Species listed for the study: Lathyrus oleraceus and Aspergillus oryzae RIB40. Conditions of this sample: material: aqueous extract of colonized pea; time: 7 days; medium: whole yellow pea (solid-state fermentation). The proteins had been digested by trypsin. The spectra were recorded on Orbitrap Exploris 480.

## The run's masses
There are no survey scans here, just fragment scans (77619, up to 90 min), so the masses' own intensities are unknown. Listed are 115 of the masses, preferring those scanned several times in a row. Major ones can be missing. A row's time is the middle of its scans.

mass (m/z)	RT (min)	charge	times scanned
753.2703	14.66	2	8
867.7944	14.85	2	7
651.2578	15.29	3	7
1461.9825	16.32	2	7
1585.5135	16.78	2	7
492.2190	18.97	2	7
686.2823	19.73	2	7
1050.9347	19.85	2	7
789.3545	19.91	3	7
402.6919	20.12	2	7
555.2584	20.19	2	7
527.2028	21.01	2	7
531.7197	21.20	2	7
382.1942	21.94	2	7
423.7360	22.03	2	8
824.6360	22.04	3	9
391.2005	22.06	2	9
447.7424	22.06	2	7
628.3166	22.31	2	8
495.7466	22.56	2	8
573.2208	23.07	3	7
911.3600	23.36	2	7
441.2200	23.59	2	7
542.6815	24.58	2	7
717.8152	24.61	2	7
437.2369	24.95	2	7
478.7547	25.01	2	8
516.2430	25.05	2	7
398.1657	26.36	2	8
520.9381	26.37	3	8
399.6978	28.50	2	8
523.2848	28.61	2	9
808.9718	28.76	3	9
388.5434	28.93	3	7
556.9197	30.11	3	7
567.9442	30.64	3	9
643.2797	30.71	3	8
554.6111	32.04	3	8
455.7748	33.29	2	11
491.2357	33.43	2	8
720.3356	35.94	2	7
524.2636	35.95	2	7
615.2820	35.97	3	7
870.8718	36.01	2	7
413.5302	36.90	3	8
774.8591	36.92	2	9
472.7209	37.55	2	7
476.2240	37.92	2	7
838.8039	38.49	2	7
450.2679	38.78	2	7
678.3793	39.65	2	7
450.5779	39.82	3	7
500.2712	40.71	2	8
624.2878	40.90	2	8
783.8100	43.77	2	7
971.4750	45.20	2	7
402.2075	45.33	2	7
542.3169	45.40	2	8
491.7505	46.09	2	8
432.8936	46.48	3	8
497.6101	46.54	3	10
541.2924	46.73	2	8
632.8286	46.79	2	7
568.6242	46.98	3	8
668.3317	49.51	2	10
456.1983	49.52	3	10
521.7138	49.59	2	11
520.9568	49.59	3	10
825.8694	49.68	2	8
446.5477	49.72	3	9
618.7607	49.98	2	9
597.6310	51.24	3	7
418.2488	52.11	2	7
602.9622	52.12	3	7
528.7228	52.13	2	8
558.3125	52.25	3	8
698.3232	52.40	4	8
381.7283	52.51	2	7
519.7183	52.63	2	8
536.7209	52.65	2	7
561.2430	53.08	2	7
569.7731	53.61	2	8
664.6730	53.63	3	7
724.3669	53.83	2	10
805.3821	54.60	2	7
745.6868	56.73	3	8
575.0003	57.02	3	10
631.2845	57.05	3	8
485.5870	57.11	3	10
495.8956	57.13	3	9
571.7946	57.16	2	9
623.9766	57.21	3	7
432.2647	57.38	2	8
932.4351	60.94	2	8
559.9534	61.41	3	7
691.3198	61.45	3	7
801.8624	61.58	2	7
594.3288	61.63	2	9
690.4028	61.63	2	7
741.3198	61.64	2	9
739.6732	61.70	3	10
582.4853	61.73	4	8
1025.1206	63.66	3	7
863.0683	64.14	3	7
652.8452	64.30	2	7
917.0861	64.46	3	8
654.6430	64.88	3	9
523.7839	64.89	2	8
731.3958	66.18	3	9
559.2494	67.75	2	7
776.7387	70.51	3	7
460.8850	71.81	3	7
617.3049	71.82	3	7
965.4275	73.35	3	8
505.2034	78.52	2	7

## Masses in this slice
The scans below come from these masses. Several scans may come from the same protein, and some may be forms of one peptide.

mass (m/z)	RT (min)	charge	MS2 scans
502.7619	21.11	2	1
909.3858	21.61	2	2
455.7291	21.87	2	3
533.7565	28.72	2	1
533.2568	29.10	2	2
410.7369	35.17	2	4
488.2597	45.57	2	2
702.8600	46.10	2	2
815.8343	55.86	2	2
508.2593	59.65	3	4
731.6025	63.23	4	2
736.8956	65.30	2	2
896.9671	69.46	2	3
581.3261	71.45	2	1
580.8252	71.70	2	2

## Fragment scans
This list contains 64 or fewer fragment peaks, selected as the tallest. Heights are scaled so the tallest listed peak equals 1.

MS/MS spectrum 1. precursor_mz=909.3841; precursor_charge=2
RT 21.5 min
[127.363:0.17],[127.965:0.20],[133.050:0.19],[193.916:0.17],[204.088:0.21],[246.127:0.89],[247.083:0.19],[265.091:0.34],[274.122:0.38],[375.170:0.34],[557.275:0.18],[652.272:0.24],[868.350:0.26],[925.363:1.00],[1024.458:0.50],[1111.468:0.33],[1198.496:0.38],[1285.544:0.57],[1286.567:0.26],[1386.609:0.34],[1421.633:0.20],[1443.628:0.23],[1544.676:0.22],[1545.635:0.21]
Best hit: C[+57.0215]LTGTSSSVGSESC[+57.0215]NGSK 90%
Peaks accounted for:
652.272 → y6
868.350 → y8
925.363 → y9
1111.468 → y11
1198.496 → y12
1285.544 → y13
1443.628 → y15
1544.676 → y16
274.122 → b2
375.170 → b3
246.127 → a2

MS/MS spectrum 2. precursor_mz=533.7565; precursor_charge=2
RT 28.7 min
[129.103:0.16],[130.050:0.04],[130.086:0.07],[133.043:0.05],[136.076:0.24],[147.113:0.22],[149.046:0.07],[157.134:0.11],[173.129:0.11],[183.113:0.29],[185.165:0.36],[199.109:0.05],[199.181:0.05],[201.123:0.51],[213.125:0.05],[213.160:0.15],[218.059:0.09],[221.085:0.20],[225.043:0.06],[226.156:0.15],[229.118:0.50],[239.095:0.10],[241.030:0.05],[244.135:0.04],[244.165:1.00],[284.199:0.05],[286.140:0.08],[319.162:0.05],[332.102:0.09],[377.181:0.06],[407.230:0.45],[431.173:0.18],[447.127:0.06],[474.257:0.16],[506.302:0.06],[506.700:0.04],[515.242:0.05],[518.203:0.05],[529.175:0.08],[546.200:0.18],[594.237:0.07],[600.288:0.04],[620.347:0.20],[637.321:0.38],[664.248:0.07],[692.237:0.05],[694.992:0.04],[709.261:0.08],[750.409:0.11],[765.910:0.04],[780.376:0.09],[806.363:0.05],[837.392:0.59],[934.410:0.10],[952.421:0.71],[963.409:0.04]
Best hit: LDGC[+57.0215]NVYPK picked at isotope +1 99%
Peaks accounted for:
147.113 → y1
244.165 → y2
407.230 → y3
506.302 → y4
620.347 → y5
780.376 → y6
837.392 → y7
952.421 → y8
229.118 → b2
286.140 → b3
129.103 → y1-H2O
130.086 → y1-NH3
226.156 → y2-H2O
934.410 → y8-H2O
201.123 → a2
218.059 → internal GC[+57.0215]
332.102 → internal GC[+57.0215]N
377.181 → internal NVY
431.173 → internal GC[+57.0215]NV
447.127 → internal DGC[+57.0215]N
133.043 → imm(C(cam))
136.076 → imm(Y)

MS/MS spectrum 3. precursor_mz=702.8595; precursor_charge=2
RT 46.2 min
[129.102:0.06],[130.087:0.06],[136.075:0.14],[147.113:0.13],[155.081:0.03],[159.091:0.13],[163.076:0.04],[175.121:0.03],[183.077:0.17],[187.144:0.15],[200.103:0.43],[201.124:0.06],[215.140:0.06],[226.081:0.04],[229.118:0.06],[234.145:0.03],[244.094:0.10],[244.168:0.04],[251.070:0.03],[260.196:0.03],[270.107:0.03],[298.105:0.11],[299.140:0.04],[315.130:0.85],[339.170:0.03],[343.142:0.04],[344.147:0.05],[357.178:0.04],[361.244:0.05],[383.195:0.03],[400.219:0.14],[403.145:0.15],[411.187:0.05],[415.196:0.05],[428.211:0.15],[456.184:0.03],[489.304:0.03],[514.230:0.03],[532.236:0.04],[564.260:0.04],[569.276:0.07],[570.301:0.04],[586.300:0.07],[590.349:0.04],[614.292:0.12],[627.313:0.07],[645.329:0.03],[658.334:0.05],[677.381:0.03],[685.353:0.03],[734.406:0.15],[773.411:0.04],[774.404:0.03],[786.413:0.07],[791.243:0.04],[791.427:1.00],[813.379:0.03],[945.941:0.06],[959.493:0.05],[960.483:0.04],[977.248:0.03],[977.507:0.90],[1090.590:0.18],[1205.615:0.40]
Best hit: AQDLWGGSTQTIK 99%
Peaks accounted for:
147.113 → y1
260.196 → y2
361.244 → y3
489.304 → y4
590.349 → y5
677.381 → y6
734.406 → y7
791.427 → y8
977.507 → y9
1090.590 → y10
1205.615 → y11
200.103 → b2
315.130 → b3
428.211 → b4
614.292 → b5
129.102 → y1-H2O
130.087 → y1-NH3
773.411 → y8-H2O
774.404 → y8-NH3
959.493 → y9-H2O
960.483 → y9-NH3
658.334 → y12-H2O++
183.077 → b2-NH3
298.105 → b3-NH3
411.187 → b4-NH3
400.219 → a4
586.300 → a5
187.144 → internal TI-CO
201.124 → internal DL-CO
215.140 → internal TI
229.118 → internal DL
244.094 → internal QD
357.178 → internal QDL
415.196 → internal DLW
159.091 → imm(W)

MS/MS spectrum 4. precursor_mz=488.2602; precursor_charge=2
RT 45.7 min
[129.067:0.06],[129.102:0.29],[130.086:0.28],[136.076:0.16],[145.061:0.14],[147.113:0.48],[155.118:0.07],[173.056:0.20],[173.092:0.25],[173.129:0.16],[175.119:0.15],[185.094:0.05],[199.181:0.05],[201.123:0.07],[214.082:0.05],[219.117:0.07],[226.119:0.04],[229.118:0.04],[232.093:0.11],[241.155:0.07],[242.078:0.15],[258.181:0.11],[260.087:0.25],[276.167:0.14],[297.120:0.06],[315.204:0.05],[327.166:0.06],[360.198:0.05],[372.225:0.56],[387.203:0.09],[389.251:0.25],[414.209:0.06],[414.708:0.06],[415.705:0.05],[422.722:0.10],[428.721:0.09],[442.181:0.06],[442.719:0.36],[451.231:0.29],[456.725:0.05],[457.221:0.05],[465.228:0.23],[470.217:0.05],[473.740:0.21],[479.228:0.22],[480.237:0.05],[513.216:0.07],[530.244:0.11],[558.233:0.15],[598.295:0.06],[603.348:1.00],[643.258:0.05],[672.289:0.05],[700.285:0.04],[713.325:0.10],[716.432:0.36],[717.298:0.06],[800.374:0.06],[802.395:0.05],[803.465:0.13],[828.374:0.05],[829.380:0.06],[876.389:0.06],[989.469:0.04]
Best hit: DGSLDVLTR 99%
Peaks accounted for:
175.119 → y1
276.167 → y2
389.251 → y3
603.348 → y5
716.432 → y6
803.465 → y7
173.056 → b2
260.087 → b3
372.225 → y3-NH3
242.078 → b3-H2O
145.061 → a2
232.093 → a3

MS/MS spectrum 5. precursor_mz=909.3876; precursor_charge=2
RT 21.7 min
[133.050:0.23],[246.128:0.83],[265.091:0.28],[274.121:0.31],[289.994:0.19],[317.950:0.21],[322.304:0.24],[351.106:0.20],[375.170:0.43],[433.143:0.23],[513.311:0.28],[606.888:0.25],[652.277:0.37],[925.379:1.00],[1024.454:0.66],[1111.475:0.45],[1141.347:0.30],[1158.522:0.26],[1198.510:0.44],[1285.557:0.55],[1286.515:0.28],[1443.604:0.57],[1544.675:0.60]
Same precursor as scan 1 and at about the same time. Shared peaks include scan 1's b3, y6, y9, y11, y12, y13, y15 and y16.
Best hit: C[+57.0215]LTGTSSSVGSESC[+57.0215]NGSK 90%
Peaks accounted for:
652.277 → y6
925.379 → y9
1024.454 → y10
1111.475 → y11
1198.510 → y12
1285.557 → y13
1443.604 → y15
1544.675 → y16
274.121 → b2
375.170 → b3
246.128 → a2

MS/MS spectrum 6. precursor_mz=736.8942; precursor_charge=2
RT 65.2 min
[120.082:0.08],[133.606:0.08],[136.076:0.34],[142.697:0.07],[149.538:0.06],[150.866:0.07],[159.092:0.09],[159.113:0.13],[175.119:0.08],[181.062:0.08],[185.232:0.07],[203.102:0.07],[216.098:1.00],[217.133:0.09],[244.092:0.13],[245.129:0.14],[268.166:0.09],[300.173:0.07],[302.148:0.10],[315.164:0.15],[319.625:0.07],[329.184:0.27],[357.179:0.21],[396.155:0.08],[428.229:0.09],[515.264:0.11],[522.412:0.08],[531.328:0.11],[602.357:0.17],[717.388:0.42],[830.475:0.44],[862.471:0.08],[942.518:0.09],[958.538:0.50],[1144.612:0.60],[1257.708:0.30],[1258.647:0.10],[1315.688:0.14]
Best hit: SQIWQIDASGVIR 99%
Peaks accounted for:
175.119 → y1
531.328 → y5
602.357 → y6
717.388 → y7
830.475 → y8
958.538 → y9
1144.612 → y10
1257.708 → y11
216.098 → b2
329.184 → b3
515.264 → b4
300.173 → internal IW
357.179 → internal QID
428.229 → internal QIW
159.092 → imm(W)

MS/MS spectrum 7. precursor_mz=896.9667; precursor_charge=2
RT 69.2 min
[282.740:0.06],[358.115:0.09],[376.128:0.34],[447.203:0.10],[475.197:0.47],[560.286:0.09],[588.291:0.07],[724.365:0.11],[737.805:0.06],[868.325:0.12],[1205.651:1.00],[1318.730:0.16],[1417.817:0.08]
Best hit: C[+57.0215]SQVIPTGLIFNTASGK 90%
Peaks accounted for:
724.365 → y7
1205.651 → y12
1318.730 → y13
1417.817 → y14
376.128 → b3
475.197 → b4
588.291 → b5
358.115 → b3-H2O
447.203 → a4
560.286 → a5

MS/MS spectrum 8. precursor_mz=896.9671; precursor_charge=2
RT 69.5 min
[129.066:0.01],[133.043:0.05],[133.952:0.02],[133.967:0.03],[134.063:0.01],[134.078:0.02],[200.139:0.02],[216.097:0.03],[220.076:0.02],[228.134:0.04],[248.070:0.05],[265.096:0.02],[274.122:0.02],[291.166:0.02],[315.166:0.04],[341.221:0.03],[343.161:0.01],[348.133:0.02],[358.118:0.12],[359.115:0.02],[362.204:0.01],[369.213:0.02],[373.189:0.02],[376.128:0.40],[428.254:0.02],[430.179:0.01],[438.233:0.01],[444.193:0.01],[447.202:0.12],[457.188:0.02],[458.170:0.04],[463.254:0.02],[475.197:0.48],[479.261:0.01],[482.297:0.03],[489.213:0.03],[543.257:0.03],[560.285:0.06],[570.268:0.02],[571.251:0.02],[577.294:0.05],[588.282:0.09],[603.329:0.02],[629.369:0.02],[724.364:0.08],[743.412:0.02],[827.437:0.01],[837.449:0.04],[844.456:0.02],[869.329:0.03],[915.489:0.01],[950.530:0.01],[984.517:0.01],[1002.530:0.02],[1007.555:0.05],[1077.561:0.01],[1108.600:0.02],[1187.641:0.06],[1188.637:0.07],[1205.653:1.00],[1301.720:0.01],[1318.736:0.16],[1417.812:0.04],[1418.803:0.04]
Same precursor as scan 7 and at about the same time. Recurring here: scan 7's b3, b4, b5, y7, y12, y13 and y14.
Best hit: C[+57.0215]SQVIPTGLIFNTASGK 99%
Peaks accounted for:
291.166 → y3
362.204 → y4
463.254 → y5
577.294 → y6
724.364 → y7
837.449 → y8
950.530 → y9
1007.555 → y10
1108.600 → y11
1205.653 → y12
603.329 → y12++
1318.736 → y13
1417.812 → y14
248.070 → b2
376.128 → b3
475.197 → b4
588.282 → b5
1187.641 → y12-H2O
1188.637 → y12-NH3
1301.720 → y13-NH3
358.118 → b3-H2O
457.188 → b4-H2O
458.170 → b4-NH3
570.268 → b5-H2O
571.251 → b5-NH3
133.043 → a1
220.076 → a2
348.133 → a3
447.202 → a4
560.285 → a5
200.139 → internal QV-CO
216.097 → internal SQ
228.134 → internal QV
315.166 → internal SQV
341.221 → internal QVI
369.213 → internal IPTG
428.254 → internal SQVI
482.297 → internal PTGLI
629.369 → internal PTGLIF
1418.803 → y14 isotope

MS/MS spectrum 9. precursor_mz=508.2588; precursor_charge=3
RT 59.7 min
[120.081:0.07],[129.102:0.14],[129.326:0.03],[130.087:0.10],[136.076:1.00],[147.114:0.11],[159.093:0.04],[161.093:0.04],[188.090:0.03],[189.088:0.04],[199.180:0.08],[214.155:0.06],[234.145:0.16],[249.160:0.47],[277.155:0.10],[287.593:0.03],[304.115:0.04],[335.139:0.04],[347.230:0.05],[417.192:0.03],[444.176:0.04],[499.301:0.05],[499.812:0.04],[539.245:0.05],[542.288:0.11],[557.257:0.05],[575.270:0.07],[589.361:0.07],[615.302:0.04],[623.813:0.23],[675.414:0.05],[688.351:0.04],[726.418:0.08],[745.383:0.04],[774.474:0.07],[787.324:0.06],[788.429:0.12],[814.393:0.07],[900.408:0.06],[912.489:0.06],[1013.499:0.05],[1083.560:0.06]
Best hit: YLYGNWHEILSK 99%
Peaks accounted for:
147.114 → y1
234.145 → y2
347.230 → y3
589.361 → y5
726.418 → y6
912.489 → y7
1083.560 → y9
542.288 → y9++
623.813 → y10++
277.155 → b2
129.102 → y1-H2O
130.087 → y1-NH3
615.302 → y10-NH3++
249.160 → a2
136.076 → imm(Y)
159.093 → imm(W)

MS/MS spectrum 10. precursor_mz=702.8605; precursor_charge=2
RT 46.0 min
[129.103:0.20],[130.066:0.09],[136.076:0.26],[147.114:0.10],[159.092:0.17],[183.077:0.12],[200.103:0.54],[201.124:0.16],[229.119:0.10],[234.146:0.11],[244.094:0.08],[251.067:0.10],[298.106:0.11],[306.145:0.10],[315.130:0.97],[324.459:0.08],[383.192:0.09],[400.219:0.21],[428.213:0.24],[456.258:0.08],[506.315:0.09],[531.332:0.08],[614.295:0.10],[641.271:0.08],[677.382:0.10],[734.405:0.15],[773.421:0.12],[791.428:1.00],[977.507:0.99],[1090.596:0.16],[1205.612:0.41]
Same precursor as scan 3 and at about the same time. The peaks in common include scan 3's b5, y1, y6, y7, y8, y9, y10 and y11.
Best hit: AQDLWGGSTQTIK 99%
Peaks accounted for:
147.114 → y1
677.382 → y6
734.405 → y7
791.428 → y8
977.507 → y9
1090.596 → y10
1205.612 → y11
200.103 → b2
315.130 → b3
428.213 → b4
614.295 → b5
129.103 → y1-H2O
773.421 → y8-H2O
183.077 → b2-NH3
298.106 → b3-NH3
400.219 → a4
201.124 → internal DL-CO
229.119 → internal DL
244.094 → internal QD
159.092 → imm(W)

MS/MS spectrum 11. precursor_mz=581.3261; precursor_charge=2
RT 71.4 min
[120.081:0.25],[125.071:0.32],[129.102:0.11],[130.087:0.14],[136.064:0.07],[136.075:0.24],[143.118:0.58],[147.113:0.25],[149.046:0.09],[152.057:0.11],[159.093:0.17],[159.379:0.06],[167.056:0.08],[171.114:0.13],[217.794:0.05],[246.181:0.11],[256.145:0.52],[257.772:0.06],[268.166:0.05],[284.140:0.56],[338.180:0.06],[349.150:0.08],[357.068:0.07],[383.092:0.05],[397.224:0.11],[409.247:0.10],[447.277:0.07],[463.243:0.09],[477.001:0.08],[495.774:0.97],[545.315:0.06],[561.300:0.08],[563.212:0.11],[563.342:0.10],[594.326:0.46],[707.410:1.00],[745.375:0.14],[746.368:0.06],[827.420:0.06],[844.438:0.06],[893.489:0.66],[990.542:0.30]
Best hit: GLPWLGQYVK picked at isotope +1 99%
Peaks accounted for:
147.113 → y1
246.181 → y2
409.247 → y3
594.326 → y5
707.410 → y6
893.489 → y7
990.542 → y8
495.774 → y8++
171.114 → b2
268.166 → b3
129.102 → y1-H2O
130.087 → y1-NH3
143.118 → a2
256.145 → internal PW-CO
284.140 → internal PW
349.150 → internal GQY
397.224 → internal LPW
136.075 → imm(Y)
159.093 → imm(W)

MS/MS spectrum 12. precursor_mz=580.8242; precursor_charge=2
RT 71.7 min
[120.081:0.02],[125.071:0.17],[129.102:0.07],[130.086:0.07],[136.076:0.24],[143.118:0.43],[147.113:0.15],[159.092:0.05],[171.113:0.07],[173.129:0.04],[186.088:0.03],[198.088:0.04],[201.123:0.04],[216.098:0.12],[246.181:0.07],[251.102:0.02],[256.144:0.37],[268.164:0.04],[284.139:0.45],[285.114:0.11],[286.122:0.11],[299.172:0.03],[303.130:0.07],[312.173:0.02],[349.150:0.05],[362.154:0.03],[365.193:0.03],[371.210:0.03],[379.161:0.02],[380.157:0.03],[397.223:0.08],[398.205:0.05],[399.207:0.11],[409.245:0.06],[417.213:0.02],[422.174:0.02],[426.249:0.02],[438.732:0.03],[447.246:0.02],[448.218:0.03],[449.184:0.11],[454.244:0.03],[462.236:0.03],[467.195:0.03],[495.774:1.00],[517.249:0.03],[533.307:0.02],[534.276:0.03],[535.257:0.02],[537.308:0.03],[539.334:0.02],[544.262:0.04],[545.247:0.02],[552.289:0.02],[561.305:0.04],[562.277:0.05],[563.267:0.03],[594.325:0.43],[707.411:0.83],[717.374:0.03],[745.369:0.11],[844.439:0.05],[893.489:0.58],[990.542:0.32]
Best hit: GLPWLGQYVK 99%
Peaks accounted for:
147.113 → y1
246.181 → y2
409.245 → y3
537.308 → y4
594.325 → y5
707.411 → y6
893.489 → y7
447.246 → y7++
990.542 → y8
495.774 → y8++
171.113 → b2
268.164 → b3
454.244 → b4
129.102 → y1-H2O
130.086 → y1-NH3
438.732 → y7-NH3++
143.118 → a2
426.249 → a4
186.088 → internal GQ
256.144 → internal PW-CO
284.139 → internal PW
299.172 → internal LGQ
349.150 → internal GQY
397.223 → internal LPW
448.218 → internal GQYV
462.236 → internal LGQY
745.369 → internal PWLGQY
136.076 → imm(Y)
159.092 → imm(W)

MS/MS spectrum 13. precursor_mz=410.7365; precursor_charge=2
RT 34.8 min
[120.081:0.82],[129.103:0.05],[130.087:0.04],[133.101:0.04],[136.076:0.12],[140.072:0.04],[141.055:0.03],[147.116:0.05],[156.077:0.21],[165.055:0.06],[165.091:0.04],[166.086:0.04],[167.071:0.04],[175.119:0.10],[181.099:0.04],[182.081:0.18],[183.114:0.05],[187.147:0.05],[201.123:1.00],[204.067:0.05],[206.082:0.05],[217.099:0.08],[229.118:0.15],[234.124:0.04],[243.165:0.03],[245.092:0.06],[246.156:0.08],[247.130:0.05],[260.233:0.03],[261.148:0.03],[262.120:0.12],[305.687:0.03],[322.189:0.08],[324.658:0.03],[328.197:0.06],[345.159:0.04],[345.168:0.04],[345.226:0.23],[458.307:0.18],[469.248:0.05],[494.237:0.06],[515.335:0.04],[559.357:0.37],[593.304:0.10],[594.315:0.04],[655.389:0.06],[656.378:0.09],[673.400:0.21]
Best hit: FNTLVAR 99%
Peaks accounted for:
175.119 → y1
246.156 → y2
345.226 → y3
458.307 → y4
559.357 → y5
673.400 → y6
262.120 → b2
328.197 → y3-NH3
655.389 → y6-H2O
656.378 → y6-NH3
245.092 → b2-NH3
345.159 → b3-H2O
234.124 → a2
120.081 → imm(F)

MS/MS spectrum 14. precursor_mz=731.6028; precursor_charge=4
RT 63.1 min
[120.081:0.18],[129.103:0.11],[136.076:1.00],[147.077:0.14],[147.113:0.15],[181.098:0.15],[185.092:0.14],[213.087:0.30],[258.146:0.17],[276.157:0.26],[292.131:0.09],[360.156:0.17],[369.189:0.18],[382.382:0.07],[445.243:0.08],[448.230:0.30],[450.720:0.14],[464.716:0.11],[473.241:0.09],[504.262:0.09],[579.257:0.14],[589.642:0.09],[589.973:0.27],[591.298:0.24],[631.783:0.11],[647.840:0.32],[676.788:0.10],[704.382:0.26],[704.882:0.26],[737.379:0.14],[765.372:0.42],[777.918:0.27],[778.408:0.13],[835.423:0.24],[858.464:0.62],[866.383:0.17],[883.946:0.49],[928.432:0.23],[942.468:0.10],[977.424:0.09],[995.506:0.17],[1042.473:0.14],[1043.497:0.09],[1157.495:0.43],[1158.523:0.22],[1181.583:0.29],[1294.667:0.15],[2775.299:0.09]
Best hit: YQRPGYYNDPDFLIADHPGLSLDEK 99%
Peaks accounted for:
147.113 → y1
276.157 → y2
504.262 → y4
591.298 → y5
704.382 → y6
858.464 → y8
995.506 → y9
1181.583 → y11
1294.667 → y12
647.840 → y12++
777.918 → y14++
835.423 → y15++
883.946 → y16++
589.642 → y16+++
292.131 → b2
448.230 → b3
765.372 → b6
928.432 → b7
464.716 → b7++
1042.473 → b8
1157.495 → b9
579.257 → b9++
129.103 → y1-H2O
258.146 → y2-H2O
676.788 → b11-NH3++
1158.523 → b20-NH3++
737.379 → a6
185.092 → internal DP-CO
213.087 → internal DP
360.156 → internal PDF
473.241 → internal PDFL
120.081 → imm(F)
136.076 → imm(Y)

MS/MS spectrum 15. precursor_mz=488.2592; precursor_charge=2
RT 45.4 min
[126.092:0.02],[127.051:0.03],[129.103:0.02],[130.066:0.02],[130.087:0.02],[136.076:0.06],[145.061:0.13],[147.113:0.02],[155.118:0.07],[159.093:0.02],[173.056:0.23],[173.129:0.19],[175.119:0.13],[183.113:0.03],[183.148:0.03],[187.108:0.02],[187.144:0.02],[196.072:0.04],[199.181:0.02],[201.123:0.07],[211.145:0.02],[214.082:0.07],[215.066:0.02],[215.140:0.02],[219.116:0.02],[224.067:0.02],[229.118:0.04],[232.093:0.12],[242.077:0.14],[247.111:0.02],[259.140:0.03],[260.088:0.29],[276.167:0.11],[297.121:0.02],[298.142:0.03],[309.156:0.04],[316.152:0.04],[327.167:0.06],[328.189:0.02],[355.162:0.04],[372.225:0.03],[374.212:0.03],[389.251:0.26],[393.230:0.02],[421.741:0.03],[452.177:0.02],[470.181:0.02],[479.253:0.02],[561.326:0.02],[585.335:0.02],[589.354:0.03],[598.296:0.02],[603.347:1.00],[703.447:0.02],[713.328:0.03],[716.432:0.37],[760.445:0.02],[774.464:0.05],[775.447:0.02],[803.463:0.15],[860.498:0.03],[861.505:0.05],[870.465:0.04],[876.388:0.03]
Same precursor as scan 4 and at about the same time. Shared peaks include that scan's b2, b3, y1, y2, y3, y5, y6 and y7.
Best hit: DGSLDVLTR 99%
Peaks accounted for:
175.119 → y1
276.167 → y2
389.251 → y3
603.347 → y5
716.432 → y6
803.463 → y7
173.056 → b2
260.088 → b3
259.140 → y2-NH3
372.225 → y3-NH3
585.335 → y5-H2O
393.230 → y7-H2O++
421.741 → y8-H2O++
242.077 → b3-H2O
355.162 → b4-H2O
145.061 → a2
232.093 → a3
479.253 → parent-H2O++
173.129 → internal SL-CO
183.113 → internal SL-H2O
187.144 → internal LT-CO
201.123 → internal SL
215.140 → internal LT
229.118 → internal LD
298.142 → internal SLD-H2O
316.152 → internal SLD
328.189 → internal LDV

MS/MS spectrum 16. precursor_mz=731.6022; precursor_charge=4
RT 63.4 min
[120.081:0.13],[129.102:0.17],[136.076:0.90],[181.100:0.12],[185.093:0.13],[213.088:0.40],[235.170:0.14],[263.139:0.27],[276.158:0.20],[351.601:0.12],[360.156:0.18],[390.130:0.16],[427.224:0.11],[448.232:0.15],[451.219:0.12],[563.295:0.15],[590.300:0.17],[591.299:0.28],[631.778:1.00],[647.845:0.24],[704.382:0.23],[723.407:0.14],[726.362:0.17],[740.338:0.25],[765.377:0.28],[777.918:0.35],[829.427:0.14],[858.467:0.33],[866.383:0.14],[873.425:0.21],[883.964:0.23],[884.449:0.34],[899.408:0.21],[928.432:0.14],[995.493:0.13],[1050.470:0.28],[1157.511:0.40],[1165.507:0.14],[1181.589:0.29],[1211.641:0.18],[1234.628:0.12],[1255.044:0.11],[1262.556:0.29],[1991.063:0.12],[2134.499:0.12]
The same precursor as scan 14 and at about the same time. Recurring here: that scan's y2, y5, y6, y8, y11, y12++, y14++ and y16++.
Best hit: YQRPGYYNDPDFLIADHPGLSLDEK 90%
Peaks accounted for:
276.158 → y2
591.299 → y5
704.382 → y6
858.467 → y8
1181.589 → y11
647.845 → y12++
777.918 → y14++
883.964 → y16++
448.232 → b3
765.377 → b6
928.432 → b7
1157.511 → b9
129.102 → y1-H2O
360.156 → internal PDF
120.081 → imm(F)
136.076 → imm(Y)

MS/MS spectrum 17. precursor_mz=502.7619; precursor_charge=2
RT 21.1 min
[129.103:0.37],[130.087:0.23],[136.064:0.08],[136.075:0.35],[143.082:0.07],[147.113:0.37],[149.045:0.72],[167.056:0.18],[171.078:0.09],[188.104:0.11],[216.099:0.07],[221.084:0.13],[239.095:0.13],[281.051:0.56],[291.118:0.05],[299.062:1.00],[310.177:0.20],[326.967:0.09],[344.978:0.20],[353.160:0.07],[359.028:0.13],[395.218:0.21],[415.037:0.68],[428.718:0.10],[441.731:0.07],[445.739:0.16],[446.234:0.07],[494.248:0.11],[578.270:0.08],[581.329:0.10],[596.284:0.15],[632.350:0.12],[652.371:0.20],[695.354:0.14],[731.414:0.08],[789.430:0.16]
Best hit: NTHATAVYK 99%
Peaks accounted for:
147.113 → y1
310.177 → y2
581.329 → y5
652.371 → y6
789.430 → y7
395.218 → y7++
445.739 → y8++
216.099 → b2
353.160 → b3
596.284 → b6
695.354 → b7
129.103 → y1-H2O
130.087 → y1-NH3
578.270 → b6-H2O
188.104 → a2
494.248 → parent-NH3++
136.075 → imm(Y)

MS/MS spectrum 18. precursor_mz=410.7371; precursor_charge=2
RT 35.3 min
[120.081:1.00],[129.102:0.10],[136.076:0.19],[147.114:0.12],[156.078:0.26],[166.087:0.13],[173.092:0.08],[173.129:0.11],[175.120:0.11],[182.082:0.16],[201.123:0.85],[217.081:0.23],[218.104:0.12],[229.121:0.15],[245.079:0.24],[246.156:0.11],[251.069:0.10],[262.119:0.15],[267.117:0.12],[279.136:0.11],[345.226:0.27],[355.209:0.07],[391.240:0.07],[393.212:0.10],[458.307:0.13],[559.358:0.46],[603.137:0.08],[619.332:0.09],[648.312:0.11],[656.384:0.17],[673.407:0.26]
Same precursor as scan 13 and at about the same time. The peaks in common include that scan's b2, y1, y2, y3, y4, y5 and y6.
Best hit: FNTLVAR 99%
Peaks accounted for:
175.120 → y1
246.156 → y2
345.226 → y3
458.307 → y4
559.358 → y5
673.407 → y6
262.119 → b2
120.081 → imm(F)

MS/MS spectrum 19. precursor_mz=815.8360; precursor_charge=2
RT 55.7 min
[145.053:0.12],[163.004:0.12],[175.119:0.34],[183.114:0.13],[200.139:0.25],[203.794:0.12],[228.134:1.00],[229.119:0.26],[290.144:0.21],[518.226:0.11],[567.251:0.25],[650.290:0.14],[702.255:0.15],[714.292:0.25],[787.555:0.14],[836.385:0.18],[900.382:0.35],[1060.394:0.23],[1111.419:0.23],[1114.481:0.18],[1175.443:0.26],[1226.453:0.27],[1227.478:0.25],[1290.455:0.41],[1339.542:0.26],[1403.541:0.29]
Best hit: INLDDC[+57.0215]WM[+15.9949]NYDR 99%
Peaks accounted for:
175.119 → y1
290.144 → y2
567.251 → y4
714.292 → y5
900.382 → y6
1060.394 → y7
1175.443 → y8
1290.455 → y9
1403.541 → y10
228.134 → b2
650.290 → y5-CH4SO
1226.453 → y9-CH4SO
1339.542 → y10-CH4SO
200.139 → a2
229.119 → internal LD

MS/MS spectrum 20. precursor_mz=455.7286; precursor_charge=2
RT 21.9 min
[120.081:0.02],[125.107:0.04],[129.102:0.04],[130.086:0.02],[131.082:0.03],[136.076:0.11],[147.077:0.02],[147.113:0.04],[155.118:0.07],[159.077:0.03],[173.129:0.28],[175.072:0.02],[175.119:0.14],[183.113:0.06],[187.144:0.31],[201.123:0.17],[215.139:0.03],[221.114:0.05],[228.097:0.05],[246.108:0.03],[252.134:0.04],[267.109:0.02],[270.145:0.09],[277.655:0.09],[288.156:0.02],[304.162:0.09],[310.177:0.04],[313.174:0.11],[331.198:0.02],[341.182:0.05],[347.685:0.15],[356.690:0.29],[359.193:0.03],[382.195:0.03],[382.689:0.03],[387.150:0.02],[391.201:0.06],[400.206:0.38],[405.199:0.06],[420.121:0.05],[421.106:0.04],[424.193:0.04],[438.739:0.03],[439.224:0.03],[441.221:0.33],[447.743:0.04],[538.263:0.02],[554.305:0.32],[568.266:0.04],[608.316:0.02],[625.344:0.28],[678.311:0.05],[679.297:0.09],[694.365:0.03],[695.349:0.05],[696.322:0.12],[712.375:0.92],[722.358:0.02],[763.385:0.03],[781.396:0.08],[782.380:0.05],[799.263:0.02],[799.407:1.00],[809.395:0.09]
Best hit: TLQEEYK 90%
Peaks accounted for:
147.113 → y1
310.177 → y2
439.224 → y3
568.266 → y4
696.322 → y5
809.395 → y6
405.199 → y6++
215.139 → b2
129.102 → y1-H2O
130.086 → y1-NH3
678.311 → y5-H2O
679.297 → y5-NH3
187.144 → a2
136.076 → imm(Y)

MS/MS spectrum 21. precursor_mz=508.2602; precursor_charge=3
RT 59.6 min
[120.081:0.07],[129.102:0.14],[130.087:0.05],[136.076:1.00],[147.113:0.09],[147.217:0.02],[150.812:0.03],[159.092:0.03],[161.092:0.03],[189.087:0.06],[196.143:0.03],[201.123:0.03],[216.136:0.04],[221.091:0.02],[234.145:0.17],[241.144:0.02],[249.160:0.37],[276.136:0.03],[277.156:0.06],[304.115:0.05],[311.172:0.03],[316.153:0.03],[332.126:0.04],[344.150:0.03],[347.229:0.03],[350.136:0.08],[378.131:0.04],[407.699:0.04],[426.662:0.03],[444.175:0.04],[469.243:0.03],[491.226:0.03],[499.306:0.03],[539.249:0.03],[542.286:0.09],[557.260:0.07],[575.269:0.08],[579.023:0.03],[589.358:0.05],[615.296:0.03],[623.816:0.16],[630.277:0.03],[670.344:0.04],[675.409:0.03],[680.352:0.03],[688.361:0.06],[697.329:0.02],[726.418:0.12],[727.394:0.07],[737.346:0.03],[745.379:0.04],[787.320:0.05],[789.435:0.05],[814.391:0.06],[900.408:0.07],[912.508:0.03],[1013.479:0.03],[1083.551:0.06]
Same precursor as scan 9 and at about the same time. Shared peaks include scan 9's y2, y3, y5, y6, y7, y9, y9++ and y10++.
Best hit: YLYGNWHEILSK 99%
Peaks accounted for:
147.113 → y1
234.145 → y2
347.229 → y3
589.358 → y5
726.418 → y6
912.508 → y7
1083.551 → y9
542.286 → y9++
623.816 → y10++
680.352 → y11++
277.156 → b2
129.102 → y1-H2O
130.087 → y1-NH3
216.136 → y2-H2O
615.296 → y10-NH3++
249.160 → a2
201.123 → internal LS
221.091 → internal YG
136.076 → imm(Y)
159.092 → imm(W)

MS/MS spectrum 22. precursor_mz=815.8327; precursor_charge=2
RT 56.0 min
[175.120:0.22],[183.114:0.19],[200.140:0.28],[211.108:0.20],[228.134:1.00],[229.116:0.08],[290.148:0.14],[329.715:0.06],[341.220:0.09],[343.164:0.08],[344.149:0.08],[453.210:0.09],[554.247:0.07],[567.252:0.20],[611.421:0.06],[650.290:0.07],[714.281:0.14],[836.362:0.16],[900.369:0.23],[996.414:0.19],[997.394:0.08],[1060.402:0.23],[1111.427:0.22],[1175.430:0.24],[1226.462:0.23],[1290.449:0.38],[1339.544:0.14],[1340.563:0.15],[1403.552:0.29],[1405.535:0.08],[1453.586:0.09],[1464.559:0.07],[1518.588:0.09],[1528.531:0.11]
The same precursor as scan 19 and at about the same time. The peaks in common include that scan's y2, y4, y5, y6, y7, y8, y9 and y10.
Best hit: INLDDC[+57.0215]WM[+15.9949]NYDR 99%
Peaks accounted for:
175.120 → y1
290.148 → y2
453.210 → y3
567.252 → y4
714.281 → y5
900.369 → y6
1060.402 → y7
1175.430 → y8
1290.449 → y9
1403.552 → y10
228.134 → b2
341.220 → b3
650.290 → y5-CH4SO
1111.427 → y8-CH4SO
1226.462 → y9-CH4SO
1339.544 → y10-CH4SO
1453.586 → y11-CH4SO
211.108 → b2-NH3
554.247 → b5-NH3
200.140 → a2
343.164 → internal NLD
344.149 → internal LDD

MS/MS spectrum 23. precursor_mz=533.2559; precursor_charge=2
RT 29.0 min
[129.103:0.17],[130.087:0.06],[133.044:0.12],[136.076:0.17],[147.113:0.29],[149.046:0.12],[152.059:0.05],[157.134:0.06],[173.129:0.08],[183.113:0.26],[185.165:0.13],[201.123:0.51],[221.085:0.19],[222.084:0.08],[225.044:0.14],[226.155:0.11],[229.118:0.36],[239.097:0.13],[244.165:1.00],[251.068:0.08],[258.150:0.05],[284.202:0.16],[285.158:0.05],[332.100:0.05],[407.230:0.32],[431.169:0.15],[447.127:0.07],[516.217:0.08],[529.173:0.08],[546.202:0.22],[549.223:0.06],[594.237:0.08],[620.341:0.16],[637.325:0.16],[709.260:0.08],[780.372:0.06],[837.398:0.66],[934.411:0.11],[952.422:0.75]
Best hit: LDGC[+57.0215]NVYPK 99%
Peaks accounted for:
147.113 → y1
244.165 → y2
407.230 → y3
620.341 → y5
780.372 → y6
837.398 → y7
952.422 → y8
229.118 → b2
129.103 → y1-H2O
130.087 → y1-NH3
226.155 → y2-H2O
934.411 → y8-H2O
201.123 → a2
332.100 → internal GC[+57.0215]N
431.169 → internal GC[+57.0215]NV
447.127 → internal DGC[+57.0215]N
133.044 → imm(C(cam))
136.076 → imm(Y)

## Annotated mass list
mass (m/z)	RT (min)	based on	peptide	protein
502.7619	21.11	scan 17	NTHATAVYK	aglA
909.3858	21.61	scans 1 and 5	C[+57.0215]LTGTSSSVGSESC[+57.0215]NGSK	aglA
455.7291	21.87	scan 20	TLQEEYK	aglA
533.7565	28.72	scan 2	LDGC[+57.0215]NVYPK picked at isotope +1	aglA
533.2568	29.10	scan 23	LDGC[+57.0215]NVYPK	aglA
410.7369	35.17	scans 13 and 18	FNTLVAR	aglA
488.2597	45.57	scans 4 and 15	DGSLDVLTR	aglA
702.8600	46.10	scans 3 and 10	AQDLWGGSTQTIK	aglA
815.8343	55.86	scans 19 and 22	INLDDC[+57.0215]WM[+15.9949]NYDR	aglA
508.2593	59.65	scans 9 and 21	YLYGNWHEILSK	aglA
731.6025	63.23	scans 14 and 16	YQRPGYYNDPDFLIADHPGLSLDEK	aglA
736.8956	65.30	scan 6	SQIWQIDASGVIR	aglA
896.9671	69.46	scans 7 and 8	C[+57.0215]SQVIPTGLIFNTASGK	aglA
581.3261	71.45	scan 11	GLPWLGQYVK picked at isotope +1	aglA
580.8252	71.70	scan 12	GLPWLGQYVK	aglA

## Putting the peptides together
- Scans 1, 2, 3, 4, 5, 6, 7, 8, 9, 10, 11, 12, 13, 14, 15, 16, 17, 18, 19, 20, 21, 22 and 23: 13 peptides of Probable alpha-galactosidase A (aglA, Q2UT06). These scans cover residues 74-85, 101-110, 154-162, 166-184, 247-278, 332-340, 378-390, 398-406 and 413-460 of its 534 residues.